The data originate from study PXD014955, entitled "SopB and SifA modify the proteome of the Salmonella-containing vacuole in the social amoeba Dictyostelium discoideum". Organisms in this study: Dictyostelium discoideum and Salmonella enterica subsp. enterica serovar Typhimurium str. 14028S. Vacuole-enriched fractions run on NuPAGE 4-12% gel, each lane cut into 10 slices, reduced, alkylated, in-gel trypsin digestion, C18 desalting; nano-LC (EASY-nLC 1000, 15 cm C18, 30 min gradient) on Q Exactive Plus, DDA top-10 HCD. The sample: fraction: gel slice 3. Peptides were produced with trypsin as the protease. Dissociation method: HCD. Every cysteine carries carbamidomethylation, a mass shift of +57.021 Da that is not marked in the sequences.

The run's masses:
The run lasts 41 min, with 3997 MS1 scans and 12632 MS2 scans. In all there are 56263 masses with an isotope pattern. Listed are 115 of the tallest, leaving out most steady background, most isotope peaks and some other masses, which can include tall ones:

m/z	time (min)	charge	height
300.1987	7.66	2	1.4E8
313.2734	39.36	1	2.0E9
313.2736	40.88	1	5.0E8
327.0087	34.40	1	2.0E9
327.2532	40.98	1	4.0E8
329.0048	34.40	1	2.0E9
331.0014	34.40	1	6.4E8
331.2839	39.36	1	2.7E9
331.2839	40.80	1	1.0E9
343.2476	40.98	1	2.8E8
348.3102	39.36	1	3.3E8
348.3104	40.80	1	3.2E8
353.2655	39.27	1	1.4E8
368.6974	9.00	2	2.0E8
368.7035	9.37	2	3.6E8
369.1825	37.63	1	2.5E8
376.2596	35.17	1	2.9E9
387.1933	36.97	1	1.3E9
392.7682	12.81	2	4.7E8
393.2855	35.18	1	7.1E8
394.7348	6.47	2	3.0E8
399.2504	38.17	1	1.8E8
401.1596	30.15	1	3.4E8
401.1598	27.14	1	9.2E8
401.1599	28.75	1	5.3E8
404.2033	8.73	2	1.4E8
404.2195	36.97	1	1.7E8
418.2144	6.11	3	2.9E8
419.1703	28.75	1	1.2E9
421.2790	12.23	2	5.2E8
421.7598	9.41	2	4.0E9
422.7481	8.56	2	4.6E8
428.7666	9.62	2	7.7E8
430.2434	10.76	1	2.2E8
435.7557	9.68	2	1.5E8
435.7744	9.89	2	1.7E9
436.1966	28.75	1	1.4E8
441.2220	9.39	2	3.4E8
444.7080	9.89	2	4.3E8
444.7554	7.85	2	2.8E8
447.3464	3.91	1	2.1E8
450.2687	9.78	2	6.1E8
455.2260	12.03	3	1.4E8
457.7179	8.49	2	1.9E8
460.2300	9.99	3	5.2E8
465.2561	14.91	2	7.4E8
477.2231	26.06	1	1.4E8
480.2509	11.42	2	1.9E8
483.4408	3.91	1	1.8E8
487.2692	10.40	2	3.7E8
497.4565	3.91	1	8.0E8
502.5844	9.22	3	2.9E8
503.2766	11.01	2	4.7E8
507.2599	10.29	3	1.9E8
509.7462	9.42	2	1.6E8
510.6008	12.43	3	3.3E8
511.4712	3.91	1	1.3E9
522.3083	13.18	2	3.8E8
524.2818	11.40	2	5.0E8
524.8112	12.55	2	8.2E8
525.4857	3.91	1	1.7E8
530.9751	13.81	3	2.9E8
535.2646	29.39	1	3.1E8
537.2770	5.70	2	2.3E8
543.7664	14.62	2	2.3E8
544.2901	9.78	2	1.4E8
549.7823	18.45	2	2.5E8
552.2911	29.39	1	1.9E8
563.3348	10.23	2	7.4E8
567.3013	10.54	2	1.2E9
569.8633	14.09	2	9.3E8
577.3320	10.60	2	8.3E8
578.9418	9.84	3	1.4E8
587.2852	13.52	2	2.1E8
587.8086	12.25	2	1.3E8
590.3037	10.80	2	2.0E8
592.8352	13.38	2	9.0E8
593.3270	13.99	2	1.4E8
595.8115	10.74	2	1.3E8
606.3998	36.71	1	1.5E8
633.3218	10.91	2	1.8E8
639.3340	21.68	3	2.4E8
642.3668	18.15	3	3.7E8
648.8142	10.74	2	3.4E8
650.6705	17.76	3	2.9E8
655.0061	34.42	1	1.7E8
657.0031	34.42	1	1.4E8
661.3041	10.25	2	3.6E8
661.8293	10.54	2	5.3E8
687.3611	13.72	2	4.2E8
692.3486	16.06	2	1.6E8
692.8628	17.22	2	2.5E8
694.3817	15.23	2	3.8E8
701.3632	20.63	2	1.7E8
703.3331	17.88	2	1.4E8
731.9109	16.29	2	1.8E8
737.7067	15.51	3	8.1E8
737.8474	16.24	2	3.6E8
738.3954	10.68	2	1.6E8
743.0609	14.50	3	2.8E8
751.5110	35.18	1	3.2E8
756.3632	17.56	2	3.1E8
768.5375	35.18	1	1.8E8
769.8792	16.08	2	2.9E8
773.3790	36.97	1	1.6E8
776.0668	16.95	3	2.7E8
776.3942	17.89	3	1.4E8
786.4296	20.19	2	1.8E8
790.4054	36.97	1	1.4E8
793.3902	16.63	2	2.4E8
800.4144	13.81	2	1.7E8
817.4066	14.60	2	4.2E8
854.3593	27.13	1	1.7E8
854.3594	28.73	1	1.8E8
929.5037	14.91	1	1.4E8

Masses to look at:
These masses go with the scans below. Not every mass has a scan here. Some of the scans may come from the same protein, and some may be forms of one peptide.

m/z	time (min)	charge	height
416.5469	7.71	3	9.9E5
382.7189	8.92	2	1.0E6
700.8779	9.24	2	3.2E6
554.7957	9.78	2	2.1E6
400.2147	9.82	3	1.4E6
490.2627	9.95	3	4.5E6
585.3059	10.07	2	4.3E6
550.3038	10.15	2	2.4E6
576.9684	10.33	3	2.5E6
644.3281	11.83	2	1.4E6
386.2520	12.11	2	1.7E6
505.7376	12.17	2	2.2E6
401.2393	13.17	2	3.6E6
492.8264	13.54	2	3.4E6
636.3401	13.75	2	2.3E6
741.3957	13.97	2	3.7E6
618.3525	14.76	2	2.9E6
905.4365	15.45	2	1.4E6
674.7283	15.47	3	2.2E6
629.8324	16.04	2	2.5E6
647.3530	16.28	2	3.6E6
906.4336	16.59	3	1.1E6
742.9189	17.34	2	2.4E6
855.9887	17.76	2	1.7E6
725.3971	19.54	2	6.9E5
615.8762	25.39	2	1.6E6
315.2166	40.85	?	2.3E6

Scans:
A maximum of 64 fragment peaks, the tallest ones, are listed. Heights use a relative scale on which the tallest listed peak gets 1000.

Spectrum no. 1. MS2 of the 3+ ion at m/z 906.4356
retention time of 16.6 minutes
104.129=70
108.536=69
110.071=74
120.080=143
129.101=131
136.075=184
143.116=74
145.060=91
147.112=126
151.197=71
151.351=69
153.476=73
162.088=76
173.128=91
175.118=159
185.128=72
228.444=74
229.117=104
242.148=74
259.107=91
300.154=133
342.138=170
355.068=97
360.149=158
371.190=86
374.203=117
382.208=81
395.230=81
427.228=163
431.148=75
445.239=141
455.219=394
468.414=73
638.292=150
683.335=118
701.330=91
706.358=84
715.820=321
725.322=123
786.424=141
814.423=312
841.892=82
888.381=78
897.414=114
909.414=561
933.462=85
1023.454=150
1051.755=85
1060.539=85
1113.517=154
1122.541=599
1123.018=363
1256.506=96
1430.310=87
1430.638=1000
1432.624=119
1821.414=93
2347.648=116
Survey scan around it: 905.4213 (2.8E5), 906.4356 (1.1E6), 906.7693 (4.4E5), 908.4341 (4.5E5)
Rank 1: GSASGIPTTLSGSGIPFYNPSSPNHDR with an M+1 precursor - high
Protein: von Willebrand factor A domain-containing protein DDB_G0286969 (DDB_G0286969, C7G046)
Ions assigned: 110.071: imm(H), 120.080: imm(F), 136.075: imm(Y), 145.060: b2, 175.118: y1, 300.154: int(PTT), 342.138: b5-H2O, 360.149: b5, 638.292: y5, 715.820: y12 2+, 725.322: y6, 909.414: y8, 1023.454: y9, 1113.517: y21-H2O 2+, 1122.541: y21 2+, 1430.638: y12

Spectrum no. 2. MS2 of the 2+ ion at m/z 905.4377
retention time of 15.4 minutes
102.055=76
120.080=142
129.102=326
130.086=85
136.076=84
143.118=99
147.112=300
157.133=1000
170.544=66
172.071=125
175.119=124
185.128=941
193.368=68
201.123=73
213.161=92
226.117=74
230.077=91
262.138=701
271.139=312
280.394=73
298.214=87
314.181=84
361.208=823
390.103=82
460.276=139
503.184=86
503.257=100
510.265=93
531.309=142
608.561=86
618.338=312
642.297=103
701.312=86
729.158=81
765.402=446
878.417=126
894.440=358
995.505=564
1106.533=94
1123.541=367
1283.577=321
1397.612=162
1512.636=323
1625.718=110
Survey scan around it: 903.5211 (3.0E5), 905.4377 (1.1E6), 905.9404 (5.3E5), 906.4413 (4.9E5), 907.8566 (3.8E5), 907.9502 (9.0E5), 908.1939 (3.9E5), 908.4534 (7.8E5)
Rank 1: AILDNCQTEFSAVVDK - very high
Protein: von Willebrand factor A domain-containing protein DDB_G0286969 (DDB_G0286969, C7G046)
Ions assigned: 102.055: imm(E), 120.080: imm(F), 129.102: y1-H2O, 130.086: y1-NH3, 147.112: y1, 157.133: a2, 185.128: b2, 230.077: int(DN), 262.138: y2, 298.214: b3, 361.208: y3, 390.103: int(DNC), 460.276: y4, 503.184: int(LDNC), 510.265: b5-NH3, 531.309: y5, 618.338: y6, 642.297: y11 2+, 765.402: y7, 894.440: y8, 995.505: y9, 1106.533: y10-NH3, 1123.541: y10, 1283.577: y11, 1397.612: y12, 1512.636: y13, 1625.718: y14

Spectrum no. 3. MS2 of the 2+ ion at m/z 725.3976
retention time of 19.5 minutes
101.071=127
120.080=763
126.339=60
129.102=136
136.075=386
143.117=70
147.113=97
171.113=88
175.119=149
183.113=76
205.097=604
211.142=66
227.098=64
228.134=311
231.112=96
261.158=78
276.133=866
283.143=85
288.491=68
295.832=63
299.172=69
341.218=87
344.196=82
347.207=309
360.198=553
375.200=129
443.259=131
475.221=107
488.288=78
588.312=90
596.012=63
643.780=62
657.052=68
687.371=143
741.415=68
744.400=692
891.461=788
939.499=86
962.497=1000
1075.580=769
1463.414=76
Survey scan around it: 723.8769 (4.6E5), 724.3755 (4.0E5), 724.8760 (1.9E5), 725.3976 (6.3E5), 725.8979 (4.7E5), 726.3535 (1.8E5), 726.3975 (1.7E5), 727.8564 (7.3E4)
Rank 1: FGAVLAFGVIDAGGR - very high
Protein: 26S proteasome non-ATPase regulatory subunit 1 (psmD1, Q54JM5)
Ions assigned: 120.080: imm(F), 143.117: int(AV-CO), 171.113: int(AV), 175.119: y1, 205.097: b2, 228.134: int(GAV), 276.133: b3, 341.218: int(GAVL), 344.196: y7 2+, 347.207: a4, 360.198: y4, 375.200: b4, 475.221: y5, 488.288: b5, 588.312: y6, 687.371: y7, 744.400: y8, 891.461: y9, 962.497: y10, 1075.580: y11

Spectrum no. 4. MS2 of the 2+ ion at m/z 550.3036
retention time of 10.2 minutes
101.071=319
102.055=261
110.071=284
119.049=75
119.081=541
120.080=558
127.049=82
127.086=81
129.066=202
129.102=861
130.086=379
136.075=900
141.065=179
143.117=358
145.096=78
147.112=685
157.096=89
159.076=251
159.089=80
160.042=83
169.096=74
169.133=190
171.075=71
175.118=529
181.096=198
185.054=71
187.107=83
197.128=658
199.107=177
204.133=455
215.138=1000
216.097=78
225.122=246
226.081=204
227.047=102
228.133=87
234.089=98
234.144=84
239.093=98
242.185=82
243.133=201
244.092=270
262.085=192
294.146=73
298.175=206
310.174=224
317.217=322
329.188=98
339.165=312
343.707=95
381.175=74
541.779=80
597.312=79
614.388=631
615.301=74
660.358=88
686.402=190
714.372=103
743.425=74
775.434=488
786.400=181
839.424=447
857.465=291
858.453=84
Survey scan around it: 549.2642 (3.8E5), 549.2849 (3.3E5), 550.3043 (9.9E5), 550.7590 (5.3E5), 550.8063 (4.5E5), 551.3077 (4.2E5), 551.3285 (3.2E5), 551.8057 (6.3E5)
Rank 1: EINEPTVLGK - very high
Protein: von Willebrand factor A domain-containing protein DDB_G0286969 (DDB_G0286969, C7G046)
Ions assigned: 102.055: a1, 129.102: y1-H2O, 130.086: y1-NH3, 147.112: y1, 187.107: y2-NH3, 204.133: y2, 215.138: a2, 225.122: b2-H2O, 243.133: b2, 298.175: int(PTV), 317.217: y3, 339.165: b3-H2O, 614.388: y6, 743.425: y7, 857.465: y8

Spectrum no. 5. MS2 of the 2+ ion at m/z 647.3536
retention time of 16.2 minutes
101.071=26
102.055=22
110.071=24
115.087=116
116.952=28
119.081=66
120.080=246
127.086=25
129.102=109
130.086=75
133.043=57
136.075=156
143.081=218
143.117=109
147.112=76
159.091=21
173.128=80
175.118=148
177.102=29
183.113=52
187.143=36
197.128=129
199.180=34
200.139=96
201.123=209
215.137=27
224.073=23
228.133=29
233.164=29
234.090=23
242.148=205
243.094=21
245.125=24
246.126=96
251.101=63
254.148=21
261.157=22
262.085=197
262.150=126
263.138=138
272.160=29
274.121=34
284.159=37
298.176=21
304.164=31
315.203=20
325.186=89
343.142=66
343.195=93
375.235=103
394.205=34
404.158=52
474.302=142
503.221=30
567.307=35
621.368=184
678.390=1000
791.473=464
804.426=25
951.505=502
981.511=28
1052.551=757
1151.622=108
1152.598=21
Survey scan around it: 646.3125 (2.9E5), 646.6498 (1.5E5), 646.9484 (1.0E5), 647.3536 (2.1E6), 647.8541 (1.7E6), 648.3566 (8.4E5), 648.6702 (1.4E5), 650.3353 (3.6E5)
Rank 1: AAVTCIGFVLSR - very high
Protein: 26S proteasome non-ATPase regulatory subunit 1 (psmD1, Q54JM5)
Ions assigned: 115.087: a2, 120.080: imm(F), 133.043: imm(C(cam)), 143.081: b2, 173.128: int(VT-CO), 175.118: y1, 183.113: int(VT-H2O), 201.123: int(VT), 234.090: int(TC-CO), 242.148: b3, 245.125: y2-NH3, 246.126: int(CI-CO), 254.148: int(AVT-H2O), 262.085: int(TC), 262.150: y2, 272.160: int(AVT), 274.121: int(CI), 304.164: int(GFV), 315.203: a4, 325.186: b4-H2O, 343.195: b4, 375.235: y3, 474.302: y4, 503.221: b5, 567.307: y10-H2O 2+, 621.368: y5, 678.390: y6, 791.473: y7, 951.505: y8, 1052.551: y9, 1151.622: y10

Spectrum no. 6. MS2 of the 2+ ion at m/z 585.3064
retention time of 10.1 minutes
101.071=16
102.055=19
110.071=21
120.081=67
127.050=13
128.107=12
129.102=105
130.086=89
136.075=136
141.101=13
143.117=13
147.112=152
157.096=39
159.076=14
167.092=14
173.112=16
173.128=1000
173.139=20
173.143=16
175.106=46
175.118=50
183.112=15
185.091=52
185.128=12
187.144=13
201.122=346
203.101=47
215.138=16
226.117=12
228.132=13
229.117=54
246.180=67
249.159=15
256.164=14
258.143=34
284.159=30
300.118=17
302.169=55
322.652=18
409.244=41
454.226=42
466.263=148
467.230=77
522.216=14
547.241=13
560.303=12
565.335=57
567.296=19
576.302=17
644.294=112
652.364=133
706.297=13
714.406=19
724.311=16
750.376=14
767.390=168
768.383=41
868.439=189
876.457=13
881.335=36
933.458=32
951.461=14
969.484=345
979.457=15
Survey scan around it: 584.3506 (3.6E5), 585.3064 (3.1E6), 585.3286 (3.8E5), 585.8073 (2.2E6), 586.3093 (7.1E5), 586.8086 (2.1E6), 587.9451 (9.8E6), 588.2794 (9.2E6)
Rank 1: SLTTDSVGYVK - very high
Protein: 26S proteasome non-ATPase regulatory subunit 1 (psmD1, Q54JM5)
Ions assigned: 129.102: y1-H2O, 130.086: y1-NH3, 136.075: imm(Y), 147.112: y1, 157.096: int(VG), 173.128: a2, 175.106: int(TT-CO), 183.112: b2-H2O, 185.091: int(TT-H2O), 187.144: int(LT-CO), 201.122: b2, 203.101: int(TT), 215.138: int(LT), 246.180: y2, 284.159: b3-H2O, 302.169: b3, 409.244: y3, 466.263: y4, 565.335: y5, 576.302: p-H2O 2+, 652.364: y6, 767.390: y7, 868.439: y8, 969.484: y9

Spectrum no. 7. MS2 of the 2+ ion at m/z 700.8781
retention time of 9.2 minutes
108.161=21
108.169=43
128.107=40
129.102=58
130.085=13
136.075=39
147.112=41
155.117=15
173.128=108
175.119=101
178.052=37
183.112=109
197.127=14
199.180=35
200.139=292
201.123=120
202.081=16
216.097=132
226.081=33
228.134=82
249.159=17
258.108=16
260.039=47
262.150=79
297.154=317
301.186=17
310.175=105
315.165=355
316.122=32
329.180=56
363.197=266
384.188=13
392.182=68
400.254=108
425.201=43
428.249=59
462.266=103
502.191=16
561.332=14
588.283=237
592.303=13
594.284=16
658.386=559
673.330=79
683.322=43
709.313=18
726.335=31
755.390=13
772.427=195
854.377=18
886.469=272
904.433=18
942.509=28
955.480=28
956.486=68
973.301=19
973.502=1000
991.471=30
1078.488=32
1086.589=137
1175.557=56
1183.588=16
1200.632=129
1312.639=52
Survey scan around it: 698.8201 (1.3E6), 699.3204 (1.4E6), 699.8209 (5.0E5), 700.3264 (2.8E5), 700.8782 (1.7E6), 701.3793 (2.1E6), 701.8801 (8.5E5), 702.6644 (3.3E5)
Rank 1: VTNISNNPVVTSR - very high
Protein: von Willebrand factor A domain-containing protein DDB_G0286969 (DDB_G0286969, C7G046)
Ions assigned: 173.128: a2, 175.119: y1, 183.112: b2-H2O, 197.127: int(PV), 200.139: int(NI-CO), 201.123: b2, 202.081: int(SN), 216.097: int(TN), 228.134: int(NI), 262.150: y2, 297.154: b3-H2O, 315.165: b3, 316.122: int(SNN), 329.180: int(TNI), 363.197: y3, 400.254: a4, 428.249: b4, 462.266: y4, 561.332: y5, 592.303: y11-NH3 2+, 658.386: y6, 726.335: b7-NH3, 772.427: y7, 886.469: y8, 973.502: y9, 1086.589: y10, 1200.632: y11

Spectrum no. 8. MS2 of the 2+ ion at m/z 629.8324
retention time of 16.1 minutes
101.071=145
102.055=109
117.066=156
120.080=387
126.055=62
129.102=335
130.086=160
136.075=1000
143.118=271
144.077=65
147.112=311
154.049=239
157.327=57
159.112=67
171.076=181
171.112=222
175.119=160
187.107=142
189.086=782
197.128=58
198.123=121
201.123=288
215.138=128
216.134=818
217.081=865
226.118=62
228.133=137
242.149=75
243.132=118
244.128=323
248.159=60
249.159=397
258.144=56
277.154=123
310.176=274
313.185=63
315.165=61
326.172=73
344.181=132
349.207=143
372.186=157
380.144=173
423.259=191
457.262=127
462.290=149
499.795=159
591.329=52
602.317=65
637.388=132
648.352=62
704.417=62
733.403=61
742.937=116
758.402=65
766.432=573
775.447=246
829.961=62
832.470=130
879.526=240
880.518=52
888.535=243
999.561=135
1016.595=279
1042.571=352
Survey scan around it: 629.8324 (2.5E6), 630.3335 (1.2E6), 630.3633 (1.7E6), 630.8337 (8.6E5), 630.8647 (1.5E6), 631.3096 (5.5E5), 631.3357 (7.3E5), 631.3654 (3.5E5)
Rank 1: SEYIETLLYK - very high
Protein: 26S proteasome non-ATPase regulatory subunit 1 (psmD1, Q54JM5)
Ions assigned: 102.055: imm(E), 129.102: y1-H2O, 130.086: y1-NH3, 136.075: imm(Y), 147.112: y1, 189.086: a2, 217.081: b2, 310.176: y2, 326.172: int(IET-H2O), 344.181: int(IET), 380.144: b3, 423.259: y3, 457.262: int(IETL), 637.388: y5, 766.432: y6, 1042.571: y8

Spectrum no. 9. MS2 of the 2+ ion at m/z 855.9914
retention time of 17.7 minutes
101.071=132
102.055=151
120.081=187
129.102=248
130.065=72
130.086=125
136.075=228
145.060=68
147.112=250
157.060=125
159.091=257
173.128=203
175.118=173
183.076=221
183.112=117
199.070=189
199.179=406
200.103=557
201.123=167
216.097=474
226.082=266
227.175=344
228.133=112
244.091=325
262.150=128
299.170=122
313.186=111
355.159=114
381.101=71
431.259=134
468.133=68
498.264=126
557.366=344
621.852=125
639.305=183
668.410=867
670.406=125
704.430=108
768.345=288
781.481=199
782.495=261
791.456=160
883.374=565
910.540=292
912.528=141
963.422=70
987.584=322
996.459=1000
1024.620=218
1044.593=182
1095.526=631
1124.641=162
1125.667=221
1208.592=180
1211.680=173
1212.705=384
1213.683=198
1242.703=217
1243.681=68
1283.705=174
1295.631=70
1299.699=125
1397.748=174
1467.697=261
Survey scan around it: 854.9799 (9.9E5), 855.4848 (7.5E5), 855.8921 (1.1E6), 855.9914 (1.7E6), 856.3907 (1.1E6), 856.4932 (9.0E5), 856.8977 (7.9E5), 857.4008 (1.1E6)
Rank 1: LIANGPTGPVSFPVTIK - very high
Protein: von Willebrand factor A domain-containing protein DDB_G0286969 (DDB_G0286969, C7G046)
Ions assigned: 120.081: imm(F), 129.102: y1-H2O, 130.086: y1-NH3, 147.112: y1, 199.179: a2, 227.175: b2, 557.366: y5, 621.852: y12 2+, 704.430: y6, 791.456: y7, 987.584: y9, 1044.593: y10, 1242.703: y12

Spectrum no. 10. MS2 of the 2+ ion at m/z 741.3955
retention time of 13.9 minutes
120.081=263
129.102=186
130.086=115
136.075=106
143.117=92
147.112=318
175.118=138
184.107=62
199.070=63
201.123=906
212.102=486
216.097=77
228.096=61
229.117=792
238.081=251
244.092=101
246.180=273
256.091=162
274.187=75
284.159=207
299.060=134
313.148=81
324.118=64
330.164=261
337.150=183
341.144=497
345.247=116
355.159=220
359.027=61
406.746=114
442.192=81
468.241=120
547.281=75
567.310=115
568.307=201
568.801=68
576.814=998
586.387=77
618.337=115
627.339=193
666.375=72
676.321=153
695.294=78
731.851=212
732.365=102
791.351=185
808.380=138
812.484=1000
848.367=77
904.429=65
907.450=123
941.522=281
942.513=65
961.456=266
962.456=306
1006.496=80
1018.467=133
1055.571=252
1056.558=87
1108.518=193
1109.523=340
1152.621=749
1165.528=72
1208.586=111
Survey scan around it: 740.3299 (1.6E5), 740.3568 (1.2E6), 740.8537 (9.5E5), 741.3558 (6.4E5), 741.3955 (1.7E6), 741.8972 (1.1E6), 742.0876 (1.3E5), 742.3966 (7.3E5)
Rank 1: DLTPNEPEQLVVK - very high
Protein: 26S proteasome non-ATPase regulatory subunit 1 (psmD1, Q54JM5)
Ions assigned: 129.102: y1-H2O, 130.086: y1-NH3, 147.112: y1, 184.107: int(PN-CO), 201.123: a2, 212.102: int(PN), 216.097: int(NE-CO), 229.117: b2, 244.092: int(NE), 246.180: y2, 313.148: int(TPN), 330.164: b3, 337.150: int(PEQ-H2O), 341.144: int(PNE), 345.247: y3, 355.159: int(PEQ), 406.746: y7 2+, 442.192: int(TPNE), 468.241: int(PEQL), 567.310: int(PEQLV), 576.814: y10 2+, 586.387: y5, 618.337: y11-H2O 2+, 627.339: y11 2+, 666.375: int(PEQLVV), 695.294: int(PNEPEQ), 812.484: y7, 941.522: y8, 1055.571: y9, 1152.621: y10

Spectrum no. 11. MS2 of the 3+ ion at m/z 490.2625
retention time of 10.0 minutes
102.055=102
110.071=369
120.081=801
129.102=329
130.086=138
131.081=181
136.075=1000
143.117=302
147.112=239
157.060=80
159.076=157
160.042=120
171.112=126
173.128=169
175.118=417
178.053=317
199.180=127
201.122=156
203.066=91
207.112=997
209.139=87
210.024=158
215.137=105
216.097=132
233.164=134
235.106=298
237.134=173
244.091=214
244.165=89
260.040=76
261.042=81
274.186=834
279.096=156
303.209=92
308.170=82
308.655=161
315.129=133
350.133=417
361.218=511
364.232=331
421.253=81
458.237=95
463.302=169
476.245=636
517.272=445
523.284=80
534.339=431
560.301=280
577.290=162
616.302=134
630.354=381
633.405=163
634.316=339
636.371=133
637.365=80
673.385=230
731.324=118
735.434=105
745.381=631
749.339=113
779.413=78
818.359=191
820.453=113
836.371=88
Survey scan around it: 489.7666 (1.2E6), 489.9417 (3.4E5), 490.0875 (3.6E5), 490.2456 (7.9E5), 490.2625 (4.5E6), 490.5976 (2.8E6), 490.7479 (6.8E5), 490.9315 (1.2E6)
Rank 1: LLHVAVSDGTDSVR - very high
Protein: 26S proteasome non-ATPase regulatory subunit 1 (psmD1, Q54JM5)
Ions assigned: 110.071: imm(H), 175.118: y1, 199.180: a2, 274.186: y2, 308.170: int(HVA), 308.655: y6-H2O 2+, 361.218: y3, 364.232: b3, 421.253: int(LHVA), 458.237: y4-H2O, 463.302: b4, 476.245: y4, 534.339: b5, 577.290: y5, 616.302: y6-H2O, 633.405: b6, 634.316: y6, 731.324: y7-H2O, 749.339: y7, 818.359: y8-H2O, 836.371: y8

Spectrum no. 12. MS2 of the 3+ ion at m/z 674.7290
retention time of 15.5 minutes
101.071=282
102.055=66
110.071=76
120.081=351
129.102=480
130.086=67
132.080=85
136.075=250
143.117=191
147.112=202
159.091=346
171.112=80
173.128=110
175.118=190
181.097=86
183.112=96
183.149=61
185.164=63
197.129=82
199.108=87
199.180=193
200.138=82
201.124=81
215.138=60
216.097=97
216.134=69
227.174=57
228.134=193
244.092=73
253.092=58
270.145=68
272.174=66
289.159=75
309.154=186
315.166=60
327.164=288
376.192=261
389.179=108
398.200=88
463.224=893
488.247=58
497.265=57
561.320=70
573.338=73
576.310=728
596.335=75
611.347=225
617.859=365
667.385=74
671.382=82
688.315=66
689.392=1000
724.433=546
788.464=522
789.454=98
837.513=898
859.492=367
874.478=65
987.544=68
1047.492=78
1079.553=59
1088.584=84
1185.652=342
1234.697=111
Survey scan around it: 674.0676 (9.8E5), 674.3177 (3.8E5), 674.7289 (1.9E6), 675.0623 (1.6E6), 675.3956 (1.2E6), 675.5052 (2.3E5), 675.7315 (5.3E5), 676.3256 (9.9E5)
Rank 1: KPAVTNILPTQAVILSSGGR - very high
Protein: von Willebrand factor A domain-containing protein DDB_G0286969 (DDB_G0286969, C7G046)
Ions assigned: 101.071: imm(Q), 143.117: int(AV-CO), 171.112: int(AV), 173.128: int(VT-CO), 175.118: y1, 181.097: int(PT-H2O), 183.112: int(VT-H2O), 199.108: int(PT), 199.180: int(IL-CO), 200.138: int(NI-CO), 201.124: int(VT), 216.097: int(TN), 227.174: int(IL), 228.134: int(NI), 289.159: y3, 309.154: int(PTQ-H2O), 315.166: int(VTN), 327.164: int(PTQ), 376.192: y4, 398.200: int(PTQA), 463.224: y5, 497.265: int(PTQAV), 573.338: b11-H2O 2+, 576.310: y6, 596.335: int(PAVTNI), 611.347: b6, 617.859: b12 2+, 667.385: b13 2+, 671.382: y7-H2O, 689.392: y7, 724.433: b7, 788.464: y8, 837.513: b8, 859.492: y9, 987.544: y10, 1088.584: y11, 1185.652: y12, 1234.697: b12

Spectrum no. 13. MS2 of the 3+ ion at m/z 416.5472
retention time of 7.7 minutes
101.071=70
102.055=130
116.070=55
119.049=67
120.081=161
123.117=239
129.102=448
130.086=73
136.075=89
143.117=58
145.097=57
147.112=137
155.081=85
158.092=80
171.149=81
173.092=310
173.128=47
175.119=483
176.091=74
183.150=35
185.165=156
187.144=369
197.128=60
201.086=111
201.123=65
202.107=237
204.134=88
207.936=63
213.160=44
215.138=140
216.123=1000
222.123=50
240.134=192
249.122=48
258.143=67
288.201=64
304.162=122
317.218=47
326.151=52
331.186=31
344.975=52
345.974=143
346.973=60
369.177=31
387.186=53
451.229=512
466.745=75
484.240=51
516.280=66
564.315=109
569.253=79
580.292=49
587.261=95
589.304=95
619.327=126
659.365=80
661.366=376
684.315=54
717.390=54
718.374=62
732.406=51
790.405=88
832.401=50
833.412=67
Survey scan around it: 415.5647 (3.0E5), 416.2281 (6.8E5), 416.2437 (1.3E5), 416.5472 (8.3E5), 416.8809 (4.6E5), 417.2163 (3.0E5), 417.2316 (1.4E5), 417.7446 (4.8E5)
Rank 1: AEEKEPLFER - very high
Protein: 26S proteasome non-ATPase regulatory subunit 1 (psmD1, Q54JM5)
Ions assigned: 102.055: imm(E), 120.081: imm(F), 158.092: y1-NH3, 173.092: a2, 175.119: y1, 201.086: b2, 304.162: y2, 331.186: y5 2+, 369.177: int(EEK-H2O), 387.186: int(EEK), 451.229: y3, 484.240: int(EKEP), 564.315: y4, 569.253: b5-H2O, 580.292: y9-NH3 2+, 587.261: b5, 661.366: y5, 684.315: b6, 790.405: y6

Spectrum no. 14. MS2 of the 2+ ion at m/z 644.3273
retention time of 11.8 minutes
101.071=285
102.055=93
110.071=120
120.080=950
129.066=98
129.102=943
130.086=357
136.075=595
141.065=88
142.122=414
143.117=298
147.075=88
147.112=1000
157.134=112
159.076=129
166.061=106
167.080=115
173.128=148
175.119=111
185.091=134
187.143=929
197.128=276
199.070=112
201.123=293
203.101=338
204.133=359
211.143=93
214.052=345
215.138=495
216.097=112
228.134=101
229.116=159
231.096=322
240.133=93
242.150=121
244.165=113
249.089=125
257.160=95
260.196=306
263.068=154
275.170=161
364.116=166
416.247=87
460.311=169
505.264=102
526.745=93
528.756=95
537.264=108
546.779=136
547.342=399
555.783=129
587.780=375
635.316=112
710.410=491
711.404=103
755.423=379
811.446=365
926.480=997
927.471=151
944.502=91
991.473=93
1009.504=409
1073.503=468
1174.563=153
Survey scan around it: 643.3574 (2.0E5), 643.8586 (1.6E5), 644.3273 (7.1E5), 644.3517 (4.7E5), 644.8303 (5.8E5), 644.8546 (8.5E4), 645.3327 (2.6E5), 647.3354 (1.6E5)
Rank 1: ITM(ox)DTYSSLIK - very high
Protein: von Willebrand factor A domain-containing protein DDB_G0286969 (DDB_G0286969, C7G046)
Ions assigned: 129.102: y1-H2O, 130.086: y1-NH3, 136.075: imm(Y), 147.112: y1, 173.128: int(SL-CO), 187.143: a2, 197.128: b2-H2O, 201.123: int(SL), 215.138: b2, 249.089: int(TM(ox)), 260.196: y2, 263.068: int(M(ox)D), 364.116: int(TM(ox)D), 460.311: y4, 505.264: y9-CH4SO 2+, 537.264: y9 2+, 547.342: y5, 555.783: y10-CH4SO 2+, 587.780: y10 2+, 635.316: p-H2O 2+, 710.410: y6, 811.446: y7, 926.480: y8, 1073.503: y9, 1174.563: y10

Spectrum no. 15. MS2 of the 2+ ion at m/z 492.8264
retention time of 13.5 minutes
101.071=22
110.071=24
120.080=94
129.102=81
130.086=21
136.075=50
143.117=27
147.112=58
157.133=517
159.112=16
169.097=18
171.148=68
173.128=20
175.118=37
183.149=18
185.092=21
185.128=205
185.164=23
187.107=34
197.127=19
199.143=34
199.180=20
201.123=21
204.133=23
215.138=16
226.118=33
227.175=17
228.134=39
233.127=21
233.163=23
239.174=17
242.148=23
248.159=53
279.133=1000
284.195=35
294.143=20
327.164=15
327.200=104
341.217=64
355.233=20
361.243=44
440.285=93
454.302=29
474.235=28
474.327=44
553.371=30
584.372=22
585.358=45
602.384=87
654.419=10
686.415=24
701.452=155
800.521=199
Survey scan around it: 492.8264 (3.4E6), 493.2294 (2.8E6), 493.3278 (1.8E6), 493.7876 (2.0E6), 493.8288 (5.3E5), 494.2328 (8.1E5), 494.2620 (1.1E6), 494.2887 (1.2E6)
Rank 1: AIVVQLITK - very high
Protein: von Willebrand factor A domain-containing protein DDB_G0286969 (DDB_G0286969, C7G046)
Ions assigned: 101.071: imm(Q), 129.102: y1-H2O, 130.086: y1-NH3, 147.112: y1, 157.133: a2, 185.128: b2, 248.159: y2, 284.195: b3, 327.200: int(VVQ), 341.217: int(VQL), 355.233: int(QLI), 361.243: y3, 440.285: int(IVVQ), 454.302: int(VQLI), 474.327: y4, 584.372: y5-H2O, 585.358: y5-NH3, 602.384: y5, 701.452: y6, 800.521: y7

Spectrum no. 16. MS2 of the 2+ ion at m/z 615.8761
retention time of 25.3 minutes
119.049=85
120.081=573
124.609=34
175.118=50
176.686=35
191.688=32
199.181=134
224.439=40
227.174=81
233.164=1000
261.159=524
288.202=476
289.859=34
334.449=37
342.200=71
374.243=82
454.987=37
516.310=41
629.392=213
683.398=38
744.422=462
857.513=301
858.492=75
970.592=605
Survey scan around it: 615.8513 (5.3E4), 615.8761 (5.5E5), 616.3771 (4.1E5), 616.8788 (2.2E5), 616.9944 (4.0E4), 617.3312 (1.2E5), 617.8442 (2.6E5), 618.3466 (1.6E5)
Rank 1: FILLDLIDLR - very high
Protein: von Willebrand factor A domain-containing protein DDB_G0286969 (DDB_G0286969, C7G046)
Ions assigned: 120.081: imm(F), 175.118: y1, 199.181: int(IL-CO), 227.174: int(IL), 233.164: a2, 261.159: b2, 288.202: y2, 342.200: int(LLD), 374.243: b3, 516.310: y4, 629.392: y5, 744.422: y6, 857.513: y7, 970.592: y8

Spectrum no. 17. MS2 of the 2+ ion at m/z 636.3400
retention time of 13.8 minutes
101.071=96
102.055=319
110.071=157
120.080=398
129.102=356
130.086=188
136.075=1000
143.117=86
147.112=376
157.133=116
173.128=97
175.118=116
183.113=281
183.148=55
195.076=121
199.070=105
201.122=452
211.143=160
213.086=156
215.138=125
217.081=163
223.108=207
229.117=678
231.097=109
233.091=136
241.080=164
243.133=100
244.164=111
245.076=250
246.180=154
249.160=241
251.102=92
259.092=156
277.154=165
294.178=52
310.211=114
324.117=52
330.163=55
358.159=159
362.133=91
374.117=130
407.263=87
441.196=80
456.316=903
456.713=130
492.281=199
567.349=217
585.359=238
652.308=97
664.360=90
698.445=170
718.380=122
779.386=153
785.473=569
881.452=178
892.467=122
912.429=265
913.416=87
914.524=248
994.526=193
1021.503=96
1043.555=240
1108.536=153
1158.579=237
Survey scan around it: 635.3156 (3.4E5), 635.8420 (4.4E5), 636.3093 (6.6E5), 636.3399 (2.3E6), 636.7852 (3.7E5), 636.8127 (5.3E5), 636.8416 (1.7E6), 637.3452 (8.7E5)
Rank 1: LDEESIEPLVK - very high
Protein: von Willebrand factor A domain-containing protein DDB_G0286969 (DDB_G0286969, C7G046)
Ions assigned: 102.055: imm(E), 129.102: y1-H2O, 130.086: y1-NH3, 147.112: y1, 201.122: a2, 229.117: b2, 246.180: y2, 310.211: int(PLV), 330.163: a3, 358.159: b3, 374.117: int(DEE), 456.316: y4, 567.349: y5-H2O, 585.359: y5, 698.445: y6, 785.473: y7, 913.416: b8, 914.524: y8, 1043.555: y9, 1158.579: y10

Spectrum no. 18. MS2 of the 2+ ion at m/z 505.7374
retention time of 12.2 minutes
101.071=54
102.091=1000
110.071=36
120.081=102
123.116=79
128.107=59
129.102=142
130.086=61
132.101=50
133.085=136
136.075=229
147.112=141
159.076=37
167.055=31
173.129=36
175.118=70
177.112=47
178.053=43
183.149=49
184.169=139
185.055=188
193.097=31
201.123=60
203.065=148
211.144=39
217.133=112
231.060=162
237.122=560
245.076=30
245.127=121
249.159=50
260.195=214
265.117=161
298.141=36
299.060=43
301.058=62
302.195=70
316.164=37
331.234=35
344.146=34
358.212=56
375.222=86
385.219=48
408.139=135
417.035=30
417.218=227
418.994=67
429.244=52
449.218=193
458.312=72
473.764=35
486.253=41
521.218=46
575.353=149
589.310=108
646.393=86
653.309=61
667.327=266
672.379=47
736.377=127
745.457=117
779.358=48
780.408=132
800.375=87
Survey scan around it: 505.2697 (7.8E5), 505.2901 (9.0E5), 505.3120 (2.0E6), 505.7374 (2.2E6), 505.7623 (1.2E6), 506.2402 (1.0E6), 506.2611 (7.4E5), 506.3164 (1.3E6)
Rank 1: DDLYEDLK - moderate
Protein: 26S proteasome non-ATPase regulatory subunit 1 (psmD1, Q54JM5), if the peptide is right
Ions assigned: 129.102: y1-H2O, 130.086: y1-NH3, 136.075: imm(Y), 147.112: y1, 203.065: a2, 231.060: b2, 260.195: y2, 344.146: b3, 375.222: y3, 408.139: int(YED), 486.253: y4-H2O, 521.218: int(DLYE), 667.327: y5, 780.408: y6

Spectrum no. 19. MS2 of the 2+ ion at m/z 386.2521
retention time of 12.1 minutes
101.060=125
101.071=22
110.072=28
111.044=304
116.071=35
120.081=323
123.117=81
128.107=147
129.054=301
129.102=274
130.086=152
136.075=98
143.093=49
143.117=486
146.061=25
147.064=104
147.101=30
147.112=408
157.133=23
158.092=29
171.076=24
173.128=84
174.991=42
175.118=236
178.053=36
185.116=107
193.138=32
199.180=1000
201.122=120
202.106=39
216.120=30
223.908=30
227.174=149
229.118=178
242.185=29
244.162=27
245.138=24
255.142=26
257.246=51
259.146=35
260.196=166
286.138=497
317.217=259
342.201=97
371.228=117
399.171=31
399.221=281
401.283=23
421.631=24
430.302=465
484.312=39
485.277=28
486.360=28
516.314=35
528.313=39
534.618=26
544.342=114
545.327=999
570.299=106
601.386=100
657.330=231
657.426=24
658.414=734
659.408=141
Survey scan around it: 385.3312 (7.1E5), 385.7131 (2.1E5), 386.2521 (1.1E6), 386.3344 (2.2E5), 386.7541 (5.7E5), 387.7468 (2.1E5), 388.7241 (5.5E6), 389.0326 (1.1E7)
Rank 1: IIDLGIK - moderate / LIDLGLK - very low
Protein: von Willebrand factor A domain-containing protein DDB_G0286969 (DDB_G0286969, C7G046) (or a close relative)
Ions assigned, taking the likeliest candidate: 129.102: y1-H2O, 130.086: y1-NH3, 147.112: y1, 199.180: a2, 201.122: int(ID-CO), 227.174: b2, 229.118: int(ID), 242.185: y2-H2O, 260.196: y2, 286.138: int(DLG), 317.217: y3, 342.201: b3, 399.221: int(IDLG), 430.302: y4, 545.327: y5, 658.414: y6

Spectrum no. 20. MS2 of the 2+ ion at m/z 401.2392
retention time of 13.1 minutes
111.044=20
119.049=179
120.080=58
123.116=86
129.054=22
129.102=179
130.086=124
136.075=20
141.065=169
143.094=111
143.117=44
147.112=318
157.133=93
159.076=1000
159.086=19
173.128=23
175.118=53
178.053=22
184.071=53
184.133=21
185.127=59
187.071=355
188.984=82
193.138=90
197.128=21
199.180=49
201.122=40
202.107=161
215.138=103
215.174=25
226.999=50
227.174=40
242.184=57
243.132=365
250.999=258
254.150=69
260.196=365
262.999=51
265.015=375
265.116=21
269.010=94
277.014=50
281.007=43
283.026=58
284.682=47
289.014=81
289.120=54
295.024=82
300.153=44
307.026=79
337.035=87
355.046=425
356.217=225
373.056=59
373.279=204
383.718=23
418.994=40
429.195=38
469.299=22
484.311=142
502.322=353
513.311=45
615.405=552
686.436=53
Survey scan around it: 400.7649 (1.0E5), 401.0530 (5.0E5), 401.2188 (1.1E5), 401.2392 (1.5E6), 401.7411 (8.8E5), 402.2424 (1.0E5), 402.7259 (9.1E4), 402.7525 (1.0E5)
Rank 1: DALEILK - very high
Protein: 26S proteasome non-ATPase regulatory subunit 1 (psmD1, Q54JM5) (or a close relative)
Ions assigned: 129.102: y1-H2O, 130.086: y1-NH3, 147.112: y1, 157.133: int(AL-CO), 159.076: a2, 185.127: int(AL), 187.071: b2, 199.180: int(IL-CO), 215.138: int(LE-CO), 227.174: int(IL), 242.184: y2-H2O, 243.132: int(LE), 260.196: y2, 300.153: b3, 356.217: int(LEI), 373.279: y3, 429.195: b4, 469.299: int(LEIL), 484.311: y4-H2O, 502.322: y4, 615.405: y5, 686.436: y6

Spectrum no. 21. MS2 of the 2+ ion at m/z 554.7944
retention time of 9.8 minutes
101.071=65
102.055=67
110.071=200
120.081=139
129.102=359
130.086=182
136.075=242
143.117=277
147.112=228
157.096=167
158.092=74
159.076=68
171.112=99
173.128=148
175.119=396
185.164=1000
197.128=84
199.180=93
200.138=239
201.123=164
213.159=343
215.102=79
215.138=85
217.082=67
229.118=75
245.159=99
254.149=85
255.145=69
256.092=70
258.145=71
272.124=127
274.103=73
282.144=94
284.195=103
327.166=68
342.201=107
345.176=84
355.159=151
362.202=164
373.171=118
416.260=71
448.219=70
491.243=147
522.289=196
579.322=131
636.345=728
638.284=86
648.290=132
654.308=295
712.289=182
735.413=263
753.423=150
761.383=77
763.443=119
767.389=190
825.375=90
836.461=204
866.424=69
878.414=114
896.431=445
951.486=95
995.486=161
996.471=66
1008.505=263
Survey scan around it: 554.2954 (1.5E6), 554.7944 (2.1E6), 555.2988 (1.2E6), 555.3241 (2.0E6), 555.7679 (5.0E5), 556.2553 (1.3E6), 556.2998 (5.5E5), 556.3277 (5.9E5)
Rank 1: LVEIYENTK - high
Protein: von Willebrand factor A domain-containing protein DDB_G0286969 (DDB_G0286969, C7G046)
Ions assigned: 102.055: imm(E), 129.102: y1-H2O, 130.086: y1-NH3, 136.075: imm(Y), 147.112: y1, 185.164: a2, 213.159: b2, 342.201: b3, 345.176: y3-NH3, 362.202: y3, 491.243: y4, 654.308: y5, 767.389: y6, 878.414: y7-H2O, 896.431: y7

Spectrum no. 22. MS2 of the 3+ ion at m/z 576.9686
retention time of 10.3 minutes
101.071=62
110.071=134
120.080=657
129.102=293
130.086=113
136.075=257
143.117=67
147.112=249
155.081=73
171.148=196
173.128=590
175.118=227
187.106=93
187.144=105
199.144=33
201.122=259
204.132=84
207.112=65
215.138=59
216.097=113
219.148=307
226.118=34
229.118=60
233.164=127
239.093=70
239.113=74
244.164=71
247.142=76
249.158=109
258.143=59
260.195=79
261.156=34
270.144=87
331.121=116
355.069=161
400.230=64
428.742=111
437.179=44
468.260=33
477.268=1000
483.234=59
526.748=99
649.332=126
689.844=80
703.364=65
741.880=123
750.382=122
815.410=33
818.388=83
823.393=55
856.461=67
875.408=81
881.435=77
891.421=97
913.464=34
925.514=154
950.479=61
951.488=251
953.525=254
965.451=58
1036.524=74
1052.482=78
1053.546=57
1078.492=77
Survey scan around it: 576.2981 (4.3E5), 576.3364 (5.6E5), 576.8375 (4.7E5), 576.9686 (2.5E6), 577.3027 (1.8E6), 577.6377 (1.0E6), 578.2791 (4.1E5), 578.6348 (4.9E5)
Rank 1: VFSQDVQGTHQELLK - high
Protein: von Willebrand factor A domain-containing protein DDB_G0286969 (DDB_G0286969, C7G046)
Ions assigned: 101.071: imm(Q), 110.071: imm(H), 120.080: imm(F), 129.102: y1-H2O, 130.086: y1-NH3, 147.112: y1, 187.144: y3 2+, 219.148: a2, 247.142: b2, 260.195: y2, 331.121: int(SQD), 689.844: y12-NH3 2+, 741.880: y13 2+, 815.410: y14 2+, 925.514: y8, 1036.524: y9-NH3

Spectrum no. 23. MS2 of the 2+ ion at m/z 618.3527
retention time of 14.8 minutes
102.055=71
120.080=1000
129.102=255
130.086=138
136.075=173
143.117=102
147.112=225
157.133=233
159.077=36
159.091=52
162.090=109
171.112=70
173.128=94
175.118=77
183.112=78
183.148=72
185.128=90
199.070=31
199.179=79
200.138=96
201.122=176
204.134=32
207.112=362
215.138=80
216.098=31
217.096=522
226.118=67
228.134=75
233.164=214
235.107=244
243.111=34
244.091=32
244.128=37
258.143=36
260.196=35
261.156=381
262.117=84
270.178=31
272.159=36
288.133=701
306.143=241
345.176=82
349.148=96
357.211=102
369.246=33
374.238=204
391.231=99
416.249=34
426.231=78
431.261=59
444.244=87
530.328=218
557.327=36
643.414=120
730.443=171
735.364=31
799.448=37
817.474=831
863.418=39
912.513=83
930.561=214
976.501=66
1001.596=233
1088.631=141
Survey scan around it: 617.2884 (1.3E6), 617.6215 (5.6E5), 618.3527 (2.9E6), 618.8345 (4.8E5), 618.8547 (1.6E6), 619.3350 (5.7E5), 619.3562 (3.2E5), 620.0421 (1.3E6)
Rank 1: FSAISSLGVINK - very high
Protein: 26S proteasome non-ATPase regulatory subunit 1 (psmD1, Q54JM5)
Ions assigned: 120.080: imm(F), 129.102: y1-H2O, 130.086: y1-NH3, 143.117: int(LG-CO), 147.112: y1, 157.133: int(AI-CO), 159.077: int(SA), 171.112: int(LG), 173.128: int(IS-CO), 183.112: int(IS-H2O), 185.128: int(AI), 200.138: int(IN-CO), 201.122: int(IS), 207.112: a2, 217.096: b2-H2O, 228.134: int(IN), 235.107: b2, 244.128: y2-NH3, 258.143: int(SLG), 261.156: y2, 270.178: int(LGV), 272.159: int(SAI), 288.133: b3-H2O, 306.143: b3, 345.176: int(SSLG), 357.211: y3-NH3, 374.238: y3, 530.328: y5, 643.414: y6, 730.443: y7, 817.474: y8, 930.561: y9, 1001.596: y10, 1088.631: y11

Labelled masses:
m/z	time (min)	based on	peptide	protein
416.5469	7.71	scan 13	AEEKEPLFER	psmD1
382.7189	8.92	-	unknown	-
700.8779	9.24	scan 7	VTNISNNPVVTSR	DDB_G0286969
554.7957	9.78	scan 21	LVEIYENTK	DDB_G0286969
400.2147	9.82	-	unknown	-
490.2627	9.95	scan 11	LLHVAVSDGTDSVR	psmD1
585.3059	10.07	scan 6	SLTTDSVGYVK	psmD1
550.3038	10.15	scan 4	EINEPTVLGK	DDB_G0286969
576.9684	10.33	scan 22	VFSQDVQGTHQELLK	DDB_G0286969
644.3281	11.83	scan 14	ITM(ox)DTYSSLIK	DDB_G0286969
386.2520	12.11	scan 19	IIDLGIK (I or L uncertain)	DDB_G0286969 (or a close relative)
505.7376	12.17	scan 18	DDLYEDLK (uncertain)	psmD1, if the peptide is right
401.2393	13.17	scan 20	DALEILK	psmD1 (or a close relative)
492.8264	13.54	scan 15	AIVVQLITK	DDB_G0286969
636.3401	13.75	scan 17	LDEESIEPLVK	DDB_G0286969
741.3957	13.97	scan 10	DLTPNEPEQLVVK	psmD1
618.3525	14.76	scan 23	FSAISSLGVINK	psmD1
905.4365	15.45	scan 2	AILDNCQTEFSAVVDK	DDB_G0286969
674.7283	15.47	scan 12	KPAVTNILPTQAVILSSGGR	DDB_G0286969
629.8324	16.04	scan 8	SEYIETLLYK	psmD1
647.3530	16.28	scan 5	AAVTCIGFVLSR	psmD1
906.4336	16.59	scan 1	GSASGIPTTLSGSGIPFYNPSSPNHDR with an M+1 precursor	DDB_G0286969
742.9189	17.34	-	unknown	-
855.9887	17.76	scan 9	LIANGPTGPVSFPVTIK	DDB_G0286969
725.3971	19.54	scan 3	FGAVLAFGVIDAGGR	psmD1
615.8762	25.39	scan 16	FILLDLIDLR	DDB_G0286969
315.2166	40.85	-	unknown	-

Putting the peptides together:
- Scans 1, 2, 4, 7, 9, 12, 14, 15, 16, 17, 19, 21 and 22: 13 peptides of von Willebrand factor A domain-containing protein DDB_G0286969 (DDB_G0286969, C7G046). These scans cover residues 577-593, 637-643, 755-781, 1207-1226, 1304-1318, 1327-1337, 1393-1408, 1453-1461, 1466-1476, 1500-1512, 1515-1524, 1787-1796 and 1910-1918 of its 2079 residues. 1 of the peptides could also come from a close relative.
- Scans 3, 5, 6, 8, 10, 11, 13, 20 and 23: 9 peptides of 26S proteasome non-ATPase regulatory subunit 1 (psmD1, Q54JM5). These scans cover residues 97-106, 392-403, 591-604, 606-617, 656-673, 717-731, 869-878 and 916-928 of its 975 residues. 1 of the peptides could also come from a close relative. Scan 18 may belong here too.